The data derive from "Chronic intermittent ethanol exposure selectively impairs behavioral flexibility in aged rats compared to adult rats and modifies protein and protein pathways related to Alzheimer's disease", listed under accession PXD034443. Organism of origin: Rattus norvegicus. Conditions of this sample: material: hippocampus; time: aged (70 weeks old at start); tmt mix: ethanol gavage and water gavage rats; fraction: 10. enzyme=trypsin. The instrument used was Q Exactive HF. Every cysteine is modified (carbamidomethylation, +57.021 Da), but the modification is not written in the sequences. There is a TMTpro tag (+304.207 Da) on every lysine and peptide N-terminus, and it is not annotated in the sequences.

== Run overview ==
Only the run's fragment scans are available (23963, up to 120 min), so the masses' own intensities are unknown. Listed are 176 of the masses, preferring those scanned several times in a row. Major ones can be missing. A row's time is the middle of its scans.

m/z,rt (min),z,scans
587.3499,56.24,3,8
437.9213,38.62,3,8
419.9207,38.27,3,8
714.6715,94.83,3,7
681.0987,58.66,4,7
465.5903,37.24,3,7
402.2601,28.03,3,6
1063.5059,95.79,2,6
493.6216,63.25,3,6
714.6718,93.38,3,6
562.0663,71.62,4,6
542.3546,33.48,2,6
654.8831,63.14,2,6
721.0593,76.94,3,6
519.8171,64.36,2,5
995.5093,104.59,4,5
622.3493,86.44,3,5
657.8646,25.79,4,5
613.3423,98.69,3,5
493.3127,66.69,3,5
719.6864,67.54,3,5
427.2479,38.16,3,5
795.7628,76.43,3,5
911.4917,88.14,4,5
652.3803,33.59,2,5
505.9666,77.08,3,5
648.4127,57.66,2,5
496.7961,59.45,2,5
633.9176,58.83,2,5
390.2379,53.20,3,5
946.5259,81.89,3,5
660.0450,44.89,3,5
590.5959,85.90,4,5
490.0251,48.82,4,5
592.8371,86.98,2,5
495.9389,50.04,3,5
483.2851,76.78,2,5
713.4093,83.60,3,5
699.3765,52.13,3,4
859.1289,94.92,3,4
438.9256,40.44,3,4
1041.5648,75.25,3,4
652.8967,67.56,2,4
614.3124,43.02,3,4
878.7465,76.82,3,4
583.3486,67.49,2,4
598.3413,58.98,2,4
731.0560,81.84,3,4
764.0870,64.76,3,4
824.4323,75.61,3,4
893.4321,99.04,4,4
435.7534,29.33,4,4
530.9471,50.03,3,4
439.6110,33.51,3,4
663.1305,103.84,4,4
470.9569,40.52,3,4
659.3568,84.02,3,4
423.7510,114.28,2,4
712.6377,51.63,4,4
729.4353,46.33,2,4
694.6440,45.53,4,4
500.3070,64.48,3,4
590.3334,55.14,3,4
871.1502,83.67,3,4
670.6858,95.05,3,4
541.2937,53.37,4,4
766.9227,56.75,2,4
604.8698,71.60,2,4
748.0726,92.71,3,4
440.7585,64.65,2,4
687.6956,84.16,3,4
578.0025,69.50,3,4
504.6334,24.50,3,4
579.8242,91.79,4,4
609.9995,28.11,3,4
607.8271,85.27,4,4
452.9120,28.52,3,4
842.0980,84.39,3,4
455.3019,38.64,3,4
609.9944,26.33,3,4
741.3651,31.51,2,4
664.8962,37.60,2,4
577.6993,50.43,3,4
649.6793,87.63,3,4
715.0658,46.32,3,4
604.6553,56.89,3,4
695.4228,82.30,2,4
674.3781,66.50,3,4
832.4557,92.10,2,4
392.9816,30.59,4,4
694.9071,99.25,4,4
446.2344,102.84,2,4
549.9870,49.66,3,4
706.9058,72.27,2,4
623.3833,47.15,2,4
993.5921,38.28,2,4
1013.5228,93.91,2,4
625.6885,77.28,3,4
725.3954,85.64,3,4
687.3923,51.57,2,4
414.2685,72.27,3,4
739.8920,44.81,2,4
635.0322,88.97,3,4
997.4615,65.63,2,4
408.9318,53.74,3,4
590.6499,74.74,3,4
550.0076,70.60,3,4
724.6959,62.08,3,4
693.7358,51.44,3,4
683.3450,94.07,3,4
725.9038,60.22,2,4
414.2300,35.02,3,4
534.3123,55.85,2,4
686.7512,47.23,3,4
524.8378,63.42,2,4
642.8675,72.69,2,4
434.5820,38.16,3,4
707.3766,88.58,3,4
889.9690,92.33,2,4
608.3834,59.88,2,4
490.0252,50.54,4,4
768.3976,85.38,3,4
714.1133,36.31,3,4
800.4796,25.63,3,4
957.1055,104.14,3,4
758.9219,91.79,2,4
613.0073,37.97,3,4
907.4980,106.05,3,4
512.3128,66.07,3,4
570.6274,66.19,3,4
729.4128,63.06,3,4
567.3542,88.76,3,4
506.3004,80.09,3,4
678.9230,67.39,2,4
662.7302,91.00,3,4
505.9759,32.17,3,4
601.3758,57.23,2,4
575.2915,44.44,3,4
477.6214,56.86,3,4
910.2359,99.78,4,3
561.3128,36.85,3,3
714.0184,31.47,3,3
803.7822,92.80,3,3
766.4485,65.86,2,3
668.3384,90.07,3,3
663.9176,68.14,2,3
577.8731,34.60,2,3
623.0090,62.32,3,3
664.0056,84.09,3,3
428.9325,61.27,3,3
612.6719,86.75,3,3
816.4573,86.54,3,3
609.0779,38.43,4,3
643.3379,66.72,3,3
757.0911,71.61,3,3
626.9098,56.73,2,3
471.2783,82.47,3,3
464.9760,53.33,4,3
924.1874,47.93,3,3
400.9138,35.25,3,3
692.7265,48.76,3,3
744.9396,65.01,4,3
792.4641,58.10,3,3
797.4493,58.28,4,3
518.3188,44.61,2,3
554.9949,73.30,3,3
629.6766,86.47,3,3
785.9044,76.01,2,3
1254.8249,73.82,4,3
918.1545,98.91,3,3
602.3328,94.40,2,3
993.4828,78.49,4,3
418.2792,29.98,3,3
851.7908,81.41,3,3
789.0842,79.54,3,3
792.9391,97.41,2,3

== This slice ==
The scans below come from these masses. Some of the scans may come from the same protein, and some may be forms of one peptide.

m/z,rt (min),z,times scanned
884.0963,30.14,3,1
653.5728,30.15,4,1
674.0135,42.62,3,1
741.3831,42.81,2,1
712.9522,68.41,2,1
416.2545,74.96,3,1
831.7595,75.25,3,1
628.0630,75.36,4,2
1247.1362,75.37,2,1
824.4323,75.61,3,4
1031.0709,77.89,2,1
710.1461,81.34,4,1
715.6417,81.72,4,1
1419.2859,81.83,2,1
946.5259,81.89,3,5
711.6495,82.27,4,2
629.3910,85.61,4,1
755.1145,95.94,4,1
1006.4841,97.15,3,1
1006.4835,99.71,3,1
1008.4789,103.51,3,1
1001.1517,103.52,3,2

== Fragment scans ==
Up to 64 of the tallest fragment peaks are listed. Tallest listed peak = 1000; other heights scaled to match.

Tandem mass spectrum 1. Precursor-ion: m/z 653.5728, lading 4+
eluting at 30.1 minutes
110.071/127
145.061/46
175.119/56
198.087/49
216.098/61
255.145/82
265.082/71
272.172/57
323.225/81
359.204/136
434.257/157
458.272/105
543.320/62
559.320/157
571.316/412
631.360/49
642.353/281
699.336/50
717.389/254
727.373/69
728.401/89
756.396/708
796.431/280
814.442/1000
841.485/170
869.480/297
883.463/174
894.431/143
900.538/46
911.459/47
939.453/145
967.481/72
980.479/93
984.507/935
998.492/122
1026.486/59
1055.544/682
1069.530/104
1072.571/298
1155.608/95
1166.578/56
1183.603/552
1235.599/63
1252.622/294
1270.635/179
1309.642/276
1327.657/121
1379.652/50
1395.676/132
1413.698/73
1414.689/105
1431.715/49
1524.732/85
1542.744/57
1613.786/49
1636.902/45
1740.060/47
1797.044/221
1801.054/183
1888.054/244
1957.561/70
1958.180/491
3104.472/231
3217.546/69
Peptide candidates:
1. EHANIDAQSGSQASN(-nh3)PSATVSPR	75%
Assignments:
814.442 y8
984.507 b6
756.396 b4
1055.544 b7
1183.603 b8
571.316 b2
869.480 b5
1252.622 b9-H2O
642.353 b3
796.431 y8-H2O
1309.642 b10-H2O
717.389 y7
1270.635 b9
841.485 a5
434.257 b1
559.320 y5
894.431 y9-NH3
359.204 y3
110.071 immonium H
998.492 y10
1327.657 b10
458.272 y4
1414.689 b11
1069.530 y11
1155.608 a8
980.479 y10-H2O
728.401 a4
1524.732 b12-H2O
255.145 y2-NH3
967.481 b6-NH3
543.320 a2
216.098 int. QS
272.172 y2
1542.744 b12
175.119 y1
1166.578 b8-NH3
699.336 b11-NH3 2+
198.087 int. QS-H2O
1613.786 b13
911.459 y9
145.061 int. SG

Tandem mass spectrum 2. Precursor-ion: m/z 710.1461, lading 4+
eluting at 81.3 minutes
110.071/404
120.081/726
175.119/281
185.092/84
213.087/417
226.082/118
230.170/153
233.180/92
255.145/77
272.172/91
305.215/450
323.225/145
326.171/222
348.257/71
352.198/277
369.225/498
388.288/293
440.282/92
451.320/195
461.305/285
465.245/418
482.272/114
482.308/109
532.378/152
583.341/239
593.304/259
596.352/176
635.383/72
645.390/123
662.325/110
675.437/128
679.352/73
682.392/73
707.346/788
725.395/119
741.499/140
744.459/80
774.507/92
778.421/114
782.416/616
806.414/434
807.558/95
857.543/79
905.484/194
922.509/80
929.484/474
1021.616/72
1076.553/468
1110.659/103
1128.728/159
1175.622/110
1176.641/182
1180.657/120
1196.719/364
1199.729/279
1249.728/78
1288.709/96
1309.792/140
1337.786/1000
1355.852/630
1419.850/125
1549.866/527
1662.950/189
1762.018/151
Peptide candidates:
1. CQNVVKPDIVFFGENLPPR	99%
Assignments:
1337.786 b6
707.346 b3
120.081 immonium F
782.416 y7
1549.866 b8
369.225 y3
929.484 y8
1076.553 y9
305.215 tag ion
806.414 b4
465.245 b1
213.087 int. PD
175.119 y1
352.198 y3-NH3
593.304 b2
326.171 int. PDI
905.484 b5
1662.950 b9
596.352 y5
532.378 int. VK
1762.018 b10
1309.792 a6
645.390 int. KPD
725.395 y6
778.421 a4
1175.622 y10
482.308 y4
1288.709 y11
272.172 y2
185.092 int. PD-CO
744.459 int. VKPD
255.145 y2-NH3
679.352 a3

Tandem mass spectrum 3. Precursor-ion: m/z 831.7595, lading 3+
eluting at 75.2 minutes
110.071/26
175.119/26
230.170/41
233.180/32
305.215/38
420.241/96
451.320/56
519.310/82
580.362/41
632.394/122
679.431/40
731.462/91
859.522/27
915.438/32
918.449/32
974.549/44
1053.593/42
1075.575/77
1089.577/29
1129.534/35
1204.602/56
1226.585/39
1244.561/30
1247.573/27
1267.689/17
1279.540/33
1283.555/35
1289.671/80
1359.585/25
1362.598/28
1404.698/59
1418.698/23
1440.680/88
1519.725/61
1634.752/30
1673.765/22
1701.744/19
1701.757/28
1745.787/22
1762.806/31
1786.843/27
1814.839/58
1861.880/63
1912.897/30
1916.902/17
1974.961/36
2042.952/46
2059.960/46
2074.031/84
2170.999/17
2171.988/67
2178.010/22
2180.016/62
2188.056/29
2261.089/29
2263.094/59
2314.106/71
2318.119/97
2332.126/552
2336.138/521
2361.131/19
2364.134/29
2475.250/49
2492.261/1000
Peptide candidates:
1. DVIVQDDDVDCTLVEK and a sodium ion in place of a proton (+21.982 Da), position not fixed by the fragments	90%
Assignments:
632.394 b3
420.241 b1
731.462 b4
1440.680 b10
2074.031 y15
519.310 b2
1289.671 y8
1861.880 y13
1519.725 y10
1404.698 y9
1814.839 b13
1204.602 b8
451.320 y1
2042.952 b15
974.549 b6
1053.593 y6
580.362 y2
679.431 y3
305.215 tag ion
1974.961 y14
1762.806 y12
1634.752 y11
1089.577 b7
1701.757 b12
859.522 b5
1786.843 a13
1745.787 y12-NH3
1673.765 a12

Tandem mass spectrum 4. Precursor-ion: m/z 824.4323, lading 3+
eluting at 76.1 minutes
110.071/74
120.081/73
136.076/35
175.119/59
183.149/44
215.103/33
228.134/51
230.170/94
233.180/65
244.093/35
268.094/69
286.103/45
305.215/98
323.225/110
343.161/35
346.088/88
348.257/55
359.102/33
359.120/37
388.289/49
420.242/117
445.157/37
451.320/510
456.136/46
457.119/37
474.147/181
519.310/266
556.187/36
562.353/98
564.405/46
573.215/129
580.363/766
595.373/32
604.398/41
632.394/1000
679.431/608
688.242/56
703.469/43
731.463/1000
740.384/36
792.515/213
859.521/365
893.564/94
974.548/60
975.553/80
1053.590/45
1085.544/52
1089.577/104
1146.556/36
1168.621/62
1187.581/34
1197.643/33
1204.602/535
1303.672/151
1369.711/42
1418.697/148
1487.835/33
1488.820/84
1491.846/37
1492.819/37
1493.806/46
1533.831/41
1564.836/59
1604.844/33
Relative to scan 3, the neutral mass is about 21.98 Da lighter. The peaks in common include that scan's b5, b6, b7, b8, y1, y2, y3 and y6. Shifted by that mass: scan 3's b10 to 1418.697.
Peptide candidates:
1. DVIVQDDDVDCTLVEK	99%
Assignments:
632.394 b3
731.463 b4
580.363 y2
679.431 y3
1204.602 b8
451.320 y1
859.521 b5
519.310 b2
792.515 y4
474.147 int. QDDD
1303.672 b9
1418.697 b10
420.242 b1
1089.577 b7
562.353 y2-H2O
305.215 tag ion
893.564 y5
346.088 int. DDD
1168.621 y7
974.548 b6
228.134 int. VQ
1053.590 y6
703.469 a4
604.398 a3
445.157 int. DDDV
359.120 int. QDD
343.161 int. VQD
244.093 int. QD
1187.581 b8-NH3
215.103 int. DV

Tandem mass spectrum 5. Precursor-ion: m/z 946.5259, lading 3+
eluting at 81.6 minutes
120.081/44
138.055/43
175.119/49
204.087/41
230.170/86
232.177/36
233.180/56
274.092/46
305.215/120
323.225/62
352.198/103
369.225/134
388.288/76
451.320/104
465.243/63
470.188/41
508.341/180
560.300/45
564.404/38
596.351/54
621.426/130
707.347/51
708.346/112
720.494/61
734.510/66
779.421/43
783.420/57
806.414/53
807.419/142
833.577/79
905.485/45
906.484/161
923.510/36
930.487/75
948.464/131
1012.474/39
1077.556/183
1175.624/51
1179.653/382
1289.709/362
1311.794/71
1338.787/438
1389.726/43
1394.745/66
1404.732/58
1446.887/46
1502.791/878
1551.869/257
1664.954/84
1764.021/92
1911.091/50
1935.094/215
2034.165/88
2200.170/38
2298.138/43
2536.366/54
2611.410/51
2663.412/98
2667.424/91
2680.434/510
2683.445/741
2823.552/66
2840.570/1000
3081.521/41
The same neutral mass as scan 2, at another charge and at about the same time. Recurring here: scan 2's b1, b3, b4, b5, y1, y3, y5 and y10.
Peptide candidates:
1. CQNVVKPDIVFFGENLPPR	90%
Assignments:
369.225 y3
305.215 tag ion
352.198 y3-NH3
465.243 b1
596.351 y5
806.414 b4
1175.624 y10
707.347 b3
175.119 y1
905.485 b5
120.081 immonium F

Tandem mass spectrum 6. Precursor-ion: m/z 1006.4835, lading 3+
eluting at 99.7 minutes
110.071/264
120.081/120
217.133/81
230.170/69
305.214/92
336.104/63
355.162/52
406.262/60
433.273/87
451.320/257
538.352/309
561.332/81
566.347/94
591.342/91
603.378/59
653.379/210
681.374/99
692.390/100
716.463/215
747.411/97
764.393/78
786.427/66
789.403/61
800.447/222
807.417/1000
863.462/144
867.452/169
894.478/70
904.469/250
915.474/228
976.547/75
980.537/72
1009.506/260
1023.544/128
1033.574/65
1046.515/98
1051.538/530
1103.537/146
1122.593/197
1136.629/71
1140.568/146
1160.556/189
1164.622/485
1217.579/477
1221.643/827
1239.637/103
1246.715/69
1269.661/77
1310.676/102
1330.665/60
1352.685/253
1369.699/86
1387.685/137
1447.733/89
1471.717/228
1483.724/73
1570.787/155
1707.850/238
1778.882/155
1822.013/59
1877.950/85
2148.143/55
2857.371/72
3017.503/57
Peptide candidates:
1. TGQTDPFLGMMM(ox)GLGGGMDFDSK	95%
Assignments:
807.417 b5
1221.643 b9
1051.538 b7
1164.622 b8
1217.579 y9
538.352 y2
451.320 y1
1352.685 b10
904.469 b6
915.474 y5
800.447 y4
653.379 y3
1160.556 y8
1103.537 y7
1387.685 y11
1023.544 a7
120.081 immonium F
692.390 b4
1046.515 y6
305.214 tag ion
591.342 b3
1483.724 b11
1136.629 a8
336.104 int. MM(ox)G
789.403 b5-H2O
1330.665 y10
406.262 b1

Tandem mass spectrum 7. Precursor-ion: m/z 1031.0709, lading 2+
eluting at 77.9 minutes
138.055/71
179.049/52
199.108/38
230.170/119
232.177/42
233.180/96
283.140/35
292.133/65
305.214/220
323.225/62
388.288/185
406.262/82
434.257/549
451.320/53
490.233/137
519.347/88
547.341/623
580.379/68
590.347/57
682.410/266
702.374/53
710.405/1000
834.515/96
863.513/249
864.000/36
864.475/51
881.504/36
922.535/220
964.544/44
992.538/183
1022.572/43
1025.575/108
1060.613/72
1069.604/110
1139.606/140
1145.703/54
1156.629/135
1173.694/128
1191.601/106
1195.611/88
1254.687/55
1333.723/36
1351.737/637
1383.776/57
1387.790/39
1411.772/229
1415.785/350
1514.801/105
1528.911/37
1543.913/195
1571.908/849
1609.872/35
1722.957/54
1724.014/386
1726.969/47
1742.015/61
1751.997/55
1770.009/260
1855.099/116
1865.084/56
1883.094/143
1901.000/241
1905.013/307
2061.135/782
Peptide candidates:
1. ELYPGQFKPTIC	99%
Assignments:
710.405 b3
1571.908 b8
2061.135 p
1351.737 y9
547.341 b2
434.257 b1
682.410 a3
1770.009 b10
305.214 tag ion
922.535 y5
1543.913 a8
992.538 b6
1883.094 b11
1139.606 b7
490.233 y4
1855.099 a11
1069.604 y6
1514.801 y10
519.347 a2
406.262 a1
580.379 int. FK
292.133 y2
1742.015 a10
1865.084 b11-H2O
1254.687 y8
1751.997 b10-H2O
179.049 y1
864.475 b5
964.544 a6
199.108 int. PT
1333.723 y9-H2O
1609.872 y11-H2O
283.140 int. PGQ

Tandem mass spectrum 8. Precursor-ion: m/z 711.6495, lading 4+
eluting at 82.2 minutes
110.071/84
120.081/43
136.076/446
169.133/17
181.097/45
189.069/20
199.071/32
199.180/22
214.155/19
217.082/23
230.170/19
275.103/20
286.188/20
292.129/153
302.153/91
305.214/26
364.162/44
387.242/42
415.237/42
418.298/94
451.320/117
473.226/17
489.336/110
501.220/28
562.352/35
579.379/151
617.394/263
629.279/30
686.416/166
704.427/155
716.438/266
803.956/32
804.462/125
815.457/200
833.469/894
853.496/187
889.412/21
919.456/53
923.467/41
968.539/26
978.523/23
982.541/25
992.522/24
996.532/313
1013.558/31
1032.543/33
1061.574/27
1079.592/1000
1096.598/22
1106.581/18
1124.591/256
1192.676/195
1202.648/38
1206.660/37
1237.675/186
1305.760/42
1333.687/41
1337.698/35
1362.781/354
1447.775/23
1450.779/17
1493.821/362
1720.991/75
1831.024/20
Peptide candidates:
1. LAQSEYQLLMGIIPEHHQK	99%
Assignments:
1079.592 y6
833.469 b5
136.076 immonium Y
1493.821 y10
1362.781 y9
996.532 b6
716.438 y3
617.394 b3
1124.591 b7
815.457 b5-H2O
1192.676 y7
853.496 y4
1237.675 b8
686.416 b4-H2O
704.427 b4
292.129 int. YQ
579.379 y2
451.320 y1
489.336 b2
418.298 b1
302.153 int. LMG
110.071 immonium H
364.162 int. PEH
415.237 int. LLMG
1305.760 y8
562.352 y2-NH3
803.956 y11 2+
199.071 int. SE-H2O
629.279 int. PEHHQ
501.220 int. PEHH
1061.574 y6-H2O
305.214 tag ion
968.539 a6
982.541 y5
217.082 int. SE
978.523 b6-H2O
1096.598 a7
1831.024 y13-NH3
189.069 int. MG
1106.581 b7-H2O

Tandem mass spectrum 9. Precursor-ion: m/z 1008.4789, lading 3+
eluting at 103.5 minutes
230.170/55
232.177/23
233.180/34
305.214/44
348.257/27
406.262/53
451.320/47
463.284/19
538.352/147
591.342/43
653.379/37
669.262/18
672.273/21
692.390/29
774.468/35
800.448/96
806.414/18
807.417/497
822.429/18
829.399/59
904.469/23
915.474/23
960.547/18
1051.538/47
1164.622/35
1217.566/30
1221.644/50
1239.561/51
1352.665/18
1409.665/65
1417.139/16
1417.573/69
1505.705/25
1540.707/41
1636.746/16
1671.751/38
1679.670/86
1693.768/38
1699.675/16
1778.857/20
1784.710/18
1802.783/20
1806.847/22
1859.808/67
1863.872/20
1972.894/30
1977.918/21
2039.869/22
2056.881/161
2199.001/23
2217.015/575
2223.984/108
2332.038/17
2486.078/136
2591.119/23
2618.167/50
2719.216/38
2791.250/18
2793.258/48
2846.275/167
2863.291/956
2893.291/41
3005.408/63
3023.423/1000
Peptide candidates: not identified

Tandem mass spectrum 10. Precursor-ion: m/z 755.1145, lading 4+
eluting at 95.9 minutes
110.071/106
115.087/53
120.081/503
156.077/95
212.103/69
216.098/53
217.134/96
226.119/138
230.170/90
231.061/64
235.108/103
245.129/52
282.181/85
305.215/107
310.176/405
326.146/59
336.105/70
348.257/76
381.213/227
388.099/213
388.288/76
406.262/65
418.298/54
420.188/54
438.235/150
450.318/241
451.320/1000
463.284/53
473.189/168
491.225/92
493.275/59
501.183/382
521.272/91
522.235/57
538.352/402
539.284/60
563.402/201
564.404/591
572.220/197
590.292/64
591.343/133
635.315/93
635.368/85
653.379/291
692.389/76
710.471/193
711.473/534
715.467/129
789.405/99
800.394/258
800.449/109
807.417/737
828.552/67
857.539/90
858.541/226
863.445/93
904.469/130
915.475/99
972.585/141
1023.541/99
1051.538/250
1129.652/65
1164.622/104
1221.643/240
Peptide candidates:
1. TGQTDPFLGMMMGLGGGM(ox)DFDSK	35%
2. TGQTDPFLGMM(ox)MGLGGGMDFDSK	20%
3. TGQTDPFLGMMM(ox)GLGGGMDFDSK	20%
4. TGQTDPFLGM(ox)MMGLGGGMDFDSK	20%
Assignments (first sequence):
451.320 y1
807.417 b5
120.081 immonium F
538.352 y2
653.379 y3
1051.538 b7
1221.643 b9
591.343 b3
904.469 b6
800.449 y4
305.215 tag ion
1164.622 b8
1023.541 a7
915.475 y5
789.405 b5-H2O
635.368 y3-H2O
692.389 b4
406.262 b1
463.284 b2

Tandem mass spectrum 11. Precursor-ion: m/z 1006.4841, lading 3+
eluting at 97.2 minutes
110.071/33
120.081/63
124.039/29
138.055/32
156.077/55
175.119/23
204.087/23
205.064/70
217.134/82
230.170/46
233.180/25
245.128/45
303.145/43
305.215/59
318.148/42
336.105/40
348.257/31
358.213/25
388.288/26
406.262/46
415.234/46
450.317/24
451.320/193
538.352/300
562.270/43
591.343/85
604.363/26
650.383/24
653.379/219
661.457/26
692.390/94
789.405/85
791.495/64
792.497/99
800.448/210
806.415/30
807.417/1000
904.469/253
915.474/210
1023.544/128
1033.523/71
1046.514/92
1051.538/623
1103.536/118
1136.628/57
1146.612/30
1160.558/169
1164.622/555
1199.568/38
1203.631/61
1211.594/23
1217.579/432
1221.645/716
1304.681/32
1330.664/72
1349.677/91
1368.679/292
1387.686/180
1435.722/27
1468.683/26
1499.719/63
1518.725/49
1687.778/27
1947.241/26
Same precursor as scan 6, but 3 min earlier. A modification may sit on another residue here, which would move the fragments between the two sites. Recurring here: that scan's y4, y5, y6, y7, y8, y9, y10 and y11.
Peptide candidates:
1. TGQTDPFLGM(ox)MMGLGGGMDFDSK	95%
Assignments:
807.417 b5
1221.645 b9
1051.538 b7
1164.622 b8
1217.579 y9
538.352 y2
1368.679 b10
904.469 b6
653.379 y3
800.448 y4
915.474 y5
451.320 y1
1387.686 y11
1160.558 y8
1023.544 a7
1103.536 y7
692.390 b4
1046.514 y6
789.405 b5-H2O
591.343 b3
217.134 int. PF-CO
1330.664 y10
1033.523 b7-H2O
205.064 int. GM(ox)
120.081 immonium F
1499.719 b11
1203.631 b9-H2O
305.215 tag ion
1136.628 a8
1518.725 y12
406.262 b1
415.234 int. PFLG
245.128 int. PF
562.270 int. PFLGM(ox)
318.148 int. LGM(ox)
336.105 int. GM(ox)M
1199.568 y9-H2O
1304.681 b10-CH4SO
1146.612 b8-H2O
1687.778 b13
1435.722 b11-CH4SO
358.213 int. PFL

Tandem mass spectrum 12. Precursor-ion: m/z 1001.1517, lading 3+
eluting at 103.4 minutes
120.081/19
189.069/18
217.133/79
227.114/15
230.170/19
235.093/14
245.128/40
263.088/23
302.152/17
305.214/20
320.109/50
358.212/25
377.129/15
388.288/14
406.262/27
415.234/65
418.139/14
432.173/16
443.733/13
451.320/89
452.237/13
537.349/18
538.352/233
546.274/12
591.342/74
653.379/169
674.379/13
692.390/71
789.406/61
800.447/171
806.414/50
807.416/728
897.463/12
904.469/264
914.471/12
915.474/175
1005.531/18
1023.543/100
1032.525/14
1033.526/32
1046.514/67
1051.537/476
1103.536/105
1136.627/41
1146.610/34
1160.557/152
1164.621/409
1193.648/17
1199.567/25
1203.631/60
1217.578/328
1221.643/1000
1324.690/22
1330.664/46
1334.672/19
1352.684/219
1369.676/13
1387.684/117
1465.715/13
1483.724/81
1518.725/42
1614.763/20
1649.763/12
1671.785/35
Compared with scan 6, this peptide measures about 16.00 Da lighter. Recurring here: scan 6's y4, y5, y6, y7, y8, y9, y10 and y11.
Peptide candidates:
1. TGQTDPFLGMMMGLGGGMDFDSK	99%
Assignments:
1221.643 b9
807.416 b5
1051.537 b7
1164.621 b8
1217.578 y9
904.469 b6
538.352 y2
1352.684 b10
915.474 y5
800.447 y4
653.379 y3
1160.557 y8
1387.684 y11
1103.536 y7
1023.543 a7
451.320 y1
1483.724 b11
217.133 int. PF-CO
591.342 b3
692.390 b4
1046.514 y6
415.234 int. PFLG
789.406 b5-H2O
1203.631 b9-H2O
320.109 int. GMM
1330.664 y10
1518.725 y12
1136.627 a8
245.128 int. PF
1671.785 b13
1146.610 b8-H2O
1033.526 b7-H2O
406.262 b1
358.212 int. PFL
1199.567 y9-H2O
263.088 int. MM
1324.690 a10
1614.763 b12
305.214 tag ion
120.081 immonium F
1334.672 b10-H2O
189.069 int. GM
302.152 int. LGM
1193.648 a9
235.093 int. MM-CO
1369.676 y11-H2O
1465.715 b11-H2O
674.379 b4-H2O
1649.763 y13
546.274 int. PFLGM
897.463 y5-H2O

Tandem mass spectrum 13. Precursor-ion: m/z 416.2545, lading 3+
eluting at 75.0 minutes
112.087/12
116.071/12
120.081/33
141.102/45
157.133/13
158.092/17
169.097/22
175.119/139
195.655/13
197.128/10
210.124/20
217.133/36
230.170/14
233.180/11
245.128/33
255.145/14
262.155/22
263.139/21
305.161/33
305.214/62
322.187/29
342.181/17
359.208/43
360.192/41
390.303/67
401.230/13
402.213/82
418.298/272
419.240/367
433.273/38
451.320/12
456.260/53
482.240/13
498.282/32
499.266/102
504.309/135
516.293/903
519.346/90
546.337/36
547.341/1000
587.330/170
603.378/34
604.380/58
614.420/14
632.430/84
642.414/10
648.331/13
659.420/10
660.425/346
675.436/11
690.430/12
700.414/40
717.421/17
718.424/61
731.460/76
Peptide candidates:
1. LEIAPPFR	99%
Assignments:
547.341 b2
516.293 y4
419.240 y3
660.425 b3
418.298 b1
587.330 y5
175.119 y1
499.266 y4-NH3
519.346 a2
632.430 a3
402.213 y3-NH3
731.460 b4
390.303 a1
305.214 tag ion
141.102 int. AP-CO
700.414 y6
217.133 int. PF-CO
245.128 int. PF
305.161 y2-NH3
120.081 immonium F
498.282 y4-H2O
322.187 y2
169.097 int. AP
210.124 y3 2+
158.092 y1-NH3
342.181 int. PPF
401.230 y3-H2O
112.087 immonium R-NH3
642.414 b3-H2O

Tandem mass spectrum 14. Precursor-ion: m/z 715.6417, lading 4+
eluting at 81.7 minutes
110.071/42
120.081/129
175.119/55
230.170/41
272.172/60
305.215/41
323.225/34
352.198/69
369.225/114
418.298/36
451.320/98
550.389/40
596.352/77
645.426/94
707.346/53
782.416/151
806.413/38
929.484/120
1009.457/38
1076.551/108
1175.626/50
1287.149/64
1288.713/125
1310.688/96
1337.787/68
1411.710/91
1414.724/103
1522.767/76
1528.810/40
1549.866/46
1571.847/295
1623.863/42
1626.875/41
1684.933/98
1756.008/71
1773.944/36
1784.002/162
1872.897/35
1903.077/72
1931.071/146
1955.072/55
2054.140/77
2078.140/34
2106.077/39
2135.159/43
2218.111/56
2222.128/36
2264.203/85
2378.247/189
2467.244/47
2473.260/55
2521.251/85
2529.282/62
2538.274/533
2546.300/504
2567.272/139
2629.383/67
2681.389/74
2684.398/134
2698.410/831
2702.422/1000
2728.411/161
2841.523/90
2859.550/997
Compared with scan 5, this peptide measures about 21.98 Da heavier. Recurring here: that scan's b3, b4, y1, y3, y5 and y10.
Peptide candidates:
1. CQNVVKPDIVFFGENLPPR plus a sodium ion in place of a proton (+21.982 Da), site not determined	90%
Assignments:
2859.550 p
1571.847 b8
2378.247 b15
1784.002 b10
782.416 y7
1931.071 b11
120.081 immonium F
1288.713 y11
929.484 y8
369.225 y3
1076.551 y9
1684.933 b9
2264.203 b14
2054.140 y15
596.352 y5
1522.767 y13
1903.077 a11
1756.008 a10
352.198 y3-NH3
1337.787 b6
272.172 y2
1955.072 y14
175.119 y1
707.346 b3
1175.626 y10
2135.159 b13
305.215 tag ion
806.413 b4
2078.140 b12

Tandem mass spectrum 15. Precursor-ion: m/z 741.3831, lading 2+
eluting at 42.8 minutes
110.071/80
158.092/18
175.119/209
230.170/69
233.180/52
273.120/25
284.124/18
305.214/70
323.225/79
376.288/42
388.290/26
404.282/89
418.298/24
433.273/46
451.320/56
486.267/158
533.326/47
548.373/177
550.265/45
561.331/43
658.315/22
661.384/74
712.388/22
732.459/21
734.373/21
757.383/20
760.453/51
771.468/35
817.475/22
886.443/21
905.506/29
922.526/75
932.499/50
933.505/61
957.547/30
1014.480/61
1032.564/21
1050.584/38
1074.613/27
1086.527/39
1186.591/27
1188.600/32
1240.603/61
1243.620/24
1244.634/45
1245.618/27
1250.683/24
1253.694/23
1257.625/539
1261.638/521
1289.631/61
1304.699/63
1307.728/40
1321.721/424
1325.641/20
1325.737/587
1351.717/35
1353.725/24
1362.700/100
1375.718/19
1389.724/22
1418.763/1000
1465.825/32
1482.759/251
Peptide candidates:
1. VEQVGDM(ox)IDR	90%
Assignments:
175.119 y1
486.267 y4-CH4SO
404.282 b1
661.384 b3
305.214 tag ion
1014.480 y9-CH4SO
1289.631 b9-H2O
760.453 b4
932.499 b6
533.326 b2
550.265 y4
376.288 a1
273.120 y2-NH3
658.315 y6-CH4SO
817.475 b5
732.459 a4
757.383 y7-CH4SO
158.092 y1-NH3
Looks chimeric with: QQPIWHTLR, charge 2, m/z 741.93; its peaks: b2 561.331, y5 712.388, b4 771.468, y7 922.526, b5 957.547, y8 1050.584

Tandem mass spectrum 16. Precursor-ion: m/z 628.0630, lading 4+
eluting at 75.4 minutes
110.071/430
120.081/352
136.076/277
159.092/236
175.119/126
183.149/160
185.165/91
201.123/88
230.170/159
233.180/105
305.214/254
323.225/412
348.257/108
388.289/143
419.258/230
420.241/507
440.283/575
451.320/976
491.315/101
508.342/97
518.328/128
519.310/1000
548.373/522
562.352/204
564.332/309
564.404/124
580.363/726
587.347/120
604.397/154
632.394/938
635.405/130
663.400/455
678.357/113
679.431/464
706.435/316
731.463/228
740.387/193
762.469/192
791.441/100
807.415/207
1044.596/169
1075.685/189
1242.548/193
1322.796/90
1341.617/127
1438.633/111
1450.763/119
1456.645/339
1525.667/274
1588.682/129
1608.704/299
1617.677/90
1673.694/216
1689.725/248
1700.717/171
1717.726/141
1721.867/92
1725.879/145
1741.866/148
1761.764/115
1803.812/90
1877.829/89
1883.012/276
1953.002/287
Against scan 4, the neutral mass is about 37.95 Da heavier. The peaks in common include that scan's b1, b2, b3, b4, y1, y2 and y3. Shifted by that mass: that scan's b8 to 1242.548, b9 to 1341.617, b10 to 1456.645.
Peptide candidates:
1. DVIVQDDDVDCTLVEK with a calcium ion in place of two protons (+37.947 Da) (unlocalised)	90%
Assignments:
519.310 b2
451.320 y1
632.394 b3
580.363 y2
420.241 b1
679.431 y3
1456.645 b10
305.214 tag ion
1689.725 a12
731.463 b4
562.352 y2-H2O
1242.548 b8
604.397 a3
1717.726 b12
1341.617 b9
1761.764 y12-NH3
1438.633 b10-H2O
491.315 a2
1877.829 y13

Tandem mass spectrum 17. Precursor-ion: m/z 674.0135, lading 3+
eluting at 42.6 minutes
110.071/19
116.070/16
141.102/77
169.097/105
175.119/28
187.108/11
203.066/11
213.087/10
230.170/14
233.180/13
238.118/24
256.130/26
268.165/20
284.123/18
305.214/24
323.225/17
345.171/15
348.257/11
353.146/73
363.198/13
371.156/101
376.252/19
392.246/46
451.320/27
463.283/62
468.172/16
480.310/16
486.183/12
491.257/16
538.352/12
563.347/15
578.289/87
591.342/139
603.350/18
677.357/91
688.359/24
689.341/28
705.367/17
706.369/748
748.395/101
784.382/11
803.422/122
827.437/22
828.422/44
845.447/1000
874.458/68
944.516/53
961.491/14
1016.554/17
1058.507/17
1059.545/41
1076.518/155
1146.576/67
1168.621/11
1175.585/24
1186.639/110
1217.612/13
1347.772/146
Peptide candidates:
1. SAQDPASDVPAVSQSTR	99%
Assignments:
845.447 y8
706.369 b4
1076.518 b8
591.342 b3
803.422 b5
169.097 int. PA
748.395 y7
371.156 int. DPAS
677.357 y6
578.289 y5
141.102 int. PA-CO
874.458 b6
1146.576 y11
463.283 b2
944.516 y9
392.246 b1
828.422 y8-NH3
1059.545 y10
175.119 y1
689.341 b4-NH3
256.130 int. PAS
238.118 int. PAS-H2O
1175.585 b9
305.214 tag ion
688.359 b4-H2O
827.437 y8-H2O
268.165 int. VPA
284.123 int. DPA
1058.507 b8-H2O
491.257 y4
563.347 a3
961.491 b7
1217.612 y12
363.198 y3
187.108 int. VS
203.066 int. SD
213.087 int. DP

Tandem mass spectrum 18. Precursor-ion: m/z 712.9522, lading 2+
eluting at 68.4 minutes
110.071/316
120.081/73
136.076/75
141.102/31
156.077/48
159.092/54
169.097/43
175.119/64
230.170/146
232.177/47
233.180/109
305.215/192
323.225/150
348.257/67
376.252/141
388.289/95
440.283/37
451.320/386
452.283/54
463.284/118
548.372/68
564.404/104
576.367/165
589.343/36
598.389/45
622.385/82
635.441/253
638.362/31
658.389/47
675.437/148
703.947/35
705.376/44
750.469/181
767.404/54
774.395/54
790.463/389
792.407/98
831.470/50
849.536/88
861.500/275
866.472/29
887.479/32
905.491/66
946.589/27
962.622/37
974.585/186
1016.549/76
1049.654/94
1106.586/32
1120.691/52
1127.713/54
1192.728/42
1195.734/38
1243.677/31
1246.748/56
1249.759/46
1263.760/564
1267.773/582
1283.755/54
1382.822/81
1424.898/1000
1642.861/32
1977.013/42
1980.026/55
Peptide candidates:
1. ASLVDAIK	99%
Assignments:
1424.898 p
790.463 b5
451.320 y1
861.500 b6
635.441 y3
305.215 tag ion
974.585 b7
750.469 y4
576.367 b3
675.437 b4
376.252 b1
463.284 b2
564.404 y2
1049.654 y7
849.536 y5
548.372 a3
348.257 a1
962.622 y6
703.947 p-H2O 2+
946.589 a7

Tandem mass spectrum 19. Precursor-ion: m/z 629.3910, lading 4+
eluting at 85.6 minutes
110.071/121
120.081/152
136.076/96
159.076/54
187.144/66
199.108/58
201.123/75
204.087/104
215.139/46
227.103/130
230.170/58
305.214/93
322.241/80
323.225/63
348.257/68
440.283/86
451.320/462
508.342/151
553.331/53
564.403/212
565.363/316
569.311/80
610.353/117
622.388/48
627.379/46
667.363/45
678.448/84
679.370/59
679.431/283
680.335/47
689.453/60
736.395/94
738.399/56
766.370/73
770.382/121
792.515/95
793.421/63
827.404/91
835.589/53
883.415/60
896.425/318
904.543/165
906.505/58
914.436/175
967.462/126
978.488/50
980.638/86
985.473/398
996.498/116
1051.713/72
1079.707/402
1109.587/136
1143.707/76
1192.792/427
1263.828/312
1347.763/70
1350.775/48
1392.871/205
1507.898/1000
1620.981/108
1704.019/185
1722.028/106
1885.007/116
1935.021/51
Peptide candidates:
1. KVGSVLAEDLTLDLK isolated at M+1	99%
Assignments:
1507.898 b9
451.320 y1
1192.792 b6
1079.707 b5
1263.828 b7
679.431 y3
564.403 y2
1392.871 b8
1704.019 b11-H2O
1620.981 b10
1722.028 b11
792.515 y4
305.214 tag ion
980.638 b4
1051.713 a5
187.144 int. LT-CO
215.139 int. LT

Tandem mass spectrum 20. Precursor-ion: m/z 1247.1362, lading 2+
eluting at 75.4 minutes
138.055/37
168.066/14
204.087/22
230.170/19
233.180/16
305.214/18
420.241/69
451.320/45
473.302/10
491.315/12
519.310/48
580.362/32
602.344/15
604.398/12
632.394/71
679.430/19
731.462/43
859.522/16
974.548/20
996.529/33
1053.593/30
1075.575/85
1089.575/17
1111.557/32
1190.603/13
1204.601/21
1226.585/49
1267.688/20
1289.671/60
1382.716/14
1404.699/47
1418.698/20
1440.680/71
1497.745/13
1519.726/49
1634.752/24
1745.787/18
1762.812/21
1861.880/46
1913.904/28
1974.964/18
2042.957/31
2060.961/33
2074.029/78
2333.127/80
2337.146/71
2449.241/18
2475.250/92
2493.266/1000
The same neutral mass as scan 3, at another charge and at about the same time. Shared peaks include scan 3's y8, y9, y10, y11, y12, y13, y14 and y15.
Peptide candidates:
1. DVIVQDDDVDCTLVEK and a sodium ion in place of a proton (+21.982 Da), position not fixed by the fragments	90%
Assignments:
2493.266 p
2074.029 y15
1440.680 b10
632.394 b3
420.241 b1
1289.671 y8
1519.726 y10
519.310 b2
1404.699 y9
1861.880 y13
451.320 y1
731.462 b4
580.362 y2
2042.957 b15
1053.593 y6
1913.904 b14
1634.752 y11
1762.812 y12
1204.601 b8
974.548 b6
679.430 y3
1974.964 y14
305.214 tag ion
1745.787 y12-NH3
1089.575 b7
859.522 b5
1190.603 y7
491.315 a2
604.398 a3

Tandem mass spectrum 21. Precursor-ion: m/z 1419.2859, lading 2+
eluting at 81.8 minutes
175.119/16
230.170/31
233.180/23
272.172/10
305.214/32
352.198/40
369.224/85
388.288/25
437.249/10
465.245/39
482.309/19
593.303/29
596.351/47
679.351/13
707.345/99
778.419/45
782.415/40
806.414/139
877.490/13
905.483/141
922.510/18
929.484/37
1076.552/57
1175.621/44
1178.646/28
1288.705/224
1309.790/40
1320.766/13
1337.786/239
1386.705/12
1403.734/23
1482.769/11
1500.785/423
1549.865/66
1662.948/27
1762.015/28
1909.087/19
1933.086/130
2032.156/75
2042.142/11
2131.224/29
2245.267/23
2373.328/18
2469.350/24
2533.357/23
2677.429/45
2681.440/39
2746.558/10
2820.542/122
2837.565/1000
The same neutral mass as scan 5, in a different charge state and at about the same time. Recurring here: scan 5's b1, b3, b4, b5, y1, y3, y5 and y10.
Peptide candidates:
1. CQNVVKPDIVFFGENLPPR	99%
Assignments:
2837.565 p
1500.785 y13
1337.786 b6
1288.705 y11
905.483 b5
806.414 b4
1933.086 y14
707.345 b3
369.224 y3
2032.156 y15
1549.865 b8
1076.552 y9
596.351 y5
778.419 a4
1175.621 y10
1309.790 a6
352.198 y3-NH3
782.415 y7
465.245 b1
929.484 y8
305.214 tag ion
593.303 b2
2131.224 y16
1762.015 b10
1662.948 b9
2469.350 b16
2245.267 y17
1403.734 y12
482.309 y4
1909.087 b11
2373.328 y18
175.119 y1
877.490 a5
1320.766 b6-NH3
679.351 a3
1386.705 y12-NH3
1482.769 y13-H2O
272.172 y2
437.249 a1

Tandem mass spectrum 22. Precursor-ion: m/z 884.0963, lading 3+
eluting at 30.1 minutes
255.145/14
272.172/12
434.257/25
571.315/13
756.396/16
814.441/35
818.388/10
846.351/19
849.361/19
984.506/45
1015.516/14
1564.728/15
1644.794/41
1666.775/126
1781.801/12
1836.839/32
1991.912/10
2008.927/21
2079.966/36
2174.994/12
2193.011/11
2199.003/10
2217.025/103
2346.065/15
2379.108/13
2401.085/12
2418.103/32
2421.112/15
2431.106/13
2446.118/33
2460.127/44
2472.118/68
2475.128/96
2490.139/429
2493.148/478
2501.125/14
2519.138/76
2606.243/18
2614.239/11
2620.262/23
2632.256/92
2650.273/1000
Peptide candidates:
1. EHANIDAQSGSQASNPSATVSPR with a sodium ion in place of a proton (+21.982 Da); the site is not settled	40%
Assignments:
2650.273 p
2217.025 y22
1644.794 y17
2079.966 y21
814.441 y8
1836.839 b15
434.257 b1
2008.927 y20
756.396 b4
1564.728 b12
255.145 y2-NH3
1015.516 y10
571.315 b2
2379.108 b21
2174.994 b19-H2O
1781.801 y18
272.172 y2
2193.011 b19
1991.912 y20-NH3
2199.003 y22-H2O
818.388 b13 2+

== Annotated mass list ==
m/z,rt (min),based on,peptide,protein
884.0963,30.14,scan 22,EHANIDAQSGSQASNPSATVSPR with a sodium ion in place of a proton (+21.982 Da); the site is not settled (only a guess),"Sirt2, if the peptide is right"
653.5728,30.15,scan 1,EHANIDAQSGSQASN(-nh3)PSATVSPR (uncertain),"Sirt2, if the peptide is right"
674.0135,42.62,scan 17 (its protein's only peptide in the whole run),SAQDPASDVPAVSQSTR,Apc (rests on one peptide)
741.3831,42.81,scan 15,VEQVGDM(ox)IDR,Exoc7
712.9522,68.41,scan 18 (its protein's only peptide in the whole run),ASLVDAIK,Camkmt (rests on one peptide)
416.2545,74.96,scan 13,LEIAPPFR,Prkcg
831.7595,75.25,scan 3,DVIVQDDDVDCTLVEK with a sodium ion in place of a proton (+21.982 Da) (unlocalised),Prkcg
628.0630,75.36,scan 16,DVIVQDDDVDCTLVEK with a calcium ion in place of two protons (+37.947 Da); the site is not settled,Prkcg
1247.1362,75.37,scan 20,DVIVQDDDVDCTLVEK with a sodium ion in place of a proton (+21.982 Da); the site is not settled,Prkcg
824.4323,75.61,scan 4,DVIVQDDDVDCTLVEK,Prkcg
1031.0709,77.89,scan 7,ELYPGQFKPTIC,Sirt2
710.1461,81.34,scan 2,CQNVVKPDIVFFGENLPPR,Sirt2
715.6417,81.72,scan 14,CQNVVKPDIVFFGENLPPR with a sodium ion in place of a proton (+21.982 Da) (unlocalised),Sirt2
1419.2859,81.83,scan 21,CQNVVKPDIVFFGENLPPR,Sirt2
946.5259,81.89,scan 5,CQNVVKPDIVFFGENLPPR,Sirt2
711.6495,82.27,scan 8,LAQSEYQLLMGIIPEHHQK,Exoc7
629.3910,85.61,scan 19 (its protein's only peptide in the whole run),KVGSVLAEDLTLDLK isolated at M+1,Apc (rests on one peptide)
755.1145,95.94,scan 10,TGQTDPFLGMMMGLGGGM(ox)DFDSK (site uncertain),Sirt2
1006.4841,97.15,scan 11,TGQTDPFLGM(ox)MMGLGGGMDFDSK,Sirt2
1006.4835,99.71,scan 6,TGQTDPFLGMMM(ox)GLGGGMDFDSK,Sirt2
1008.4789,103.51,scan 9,unknown,-
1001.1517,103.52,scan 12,TGQTDPFLGMMMGLGGGMDFDSK,Sirt2

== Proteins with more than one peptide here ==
- Scans 2, 5, 6, 7, 10, 11, 12, 14 and 21: 3 peptides of NAD-dependent protein deacetylase sirtuin-2 (Sirt2, Q5RJQ4). These scans cover residues 100-111, 187-205 and 253-275 of its 350 residues. Scans 1 and 22 may belong here too.
- Scans 3, 4, 13, 16 and 20: 2 peptides of Protein kinase C gamma type (Prkcg, P63319). These scans cover residues 385-400 and 625-632 of its 697 residues.
- Scans 8 and 15: 2 peptides of Exocyst complex component 7 (Exoc7, O54922). These scans cover residues 292-310 and 638-647 of its 653 residues.
- Scans 17 and 19: 2 peptides of Adenomatous polyposis coli protein (Apc, P70478). These scans cover residues 1312-1328 and 2066-2080 of its 2842 residues.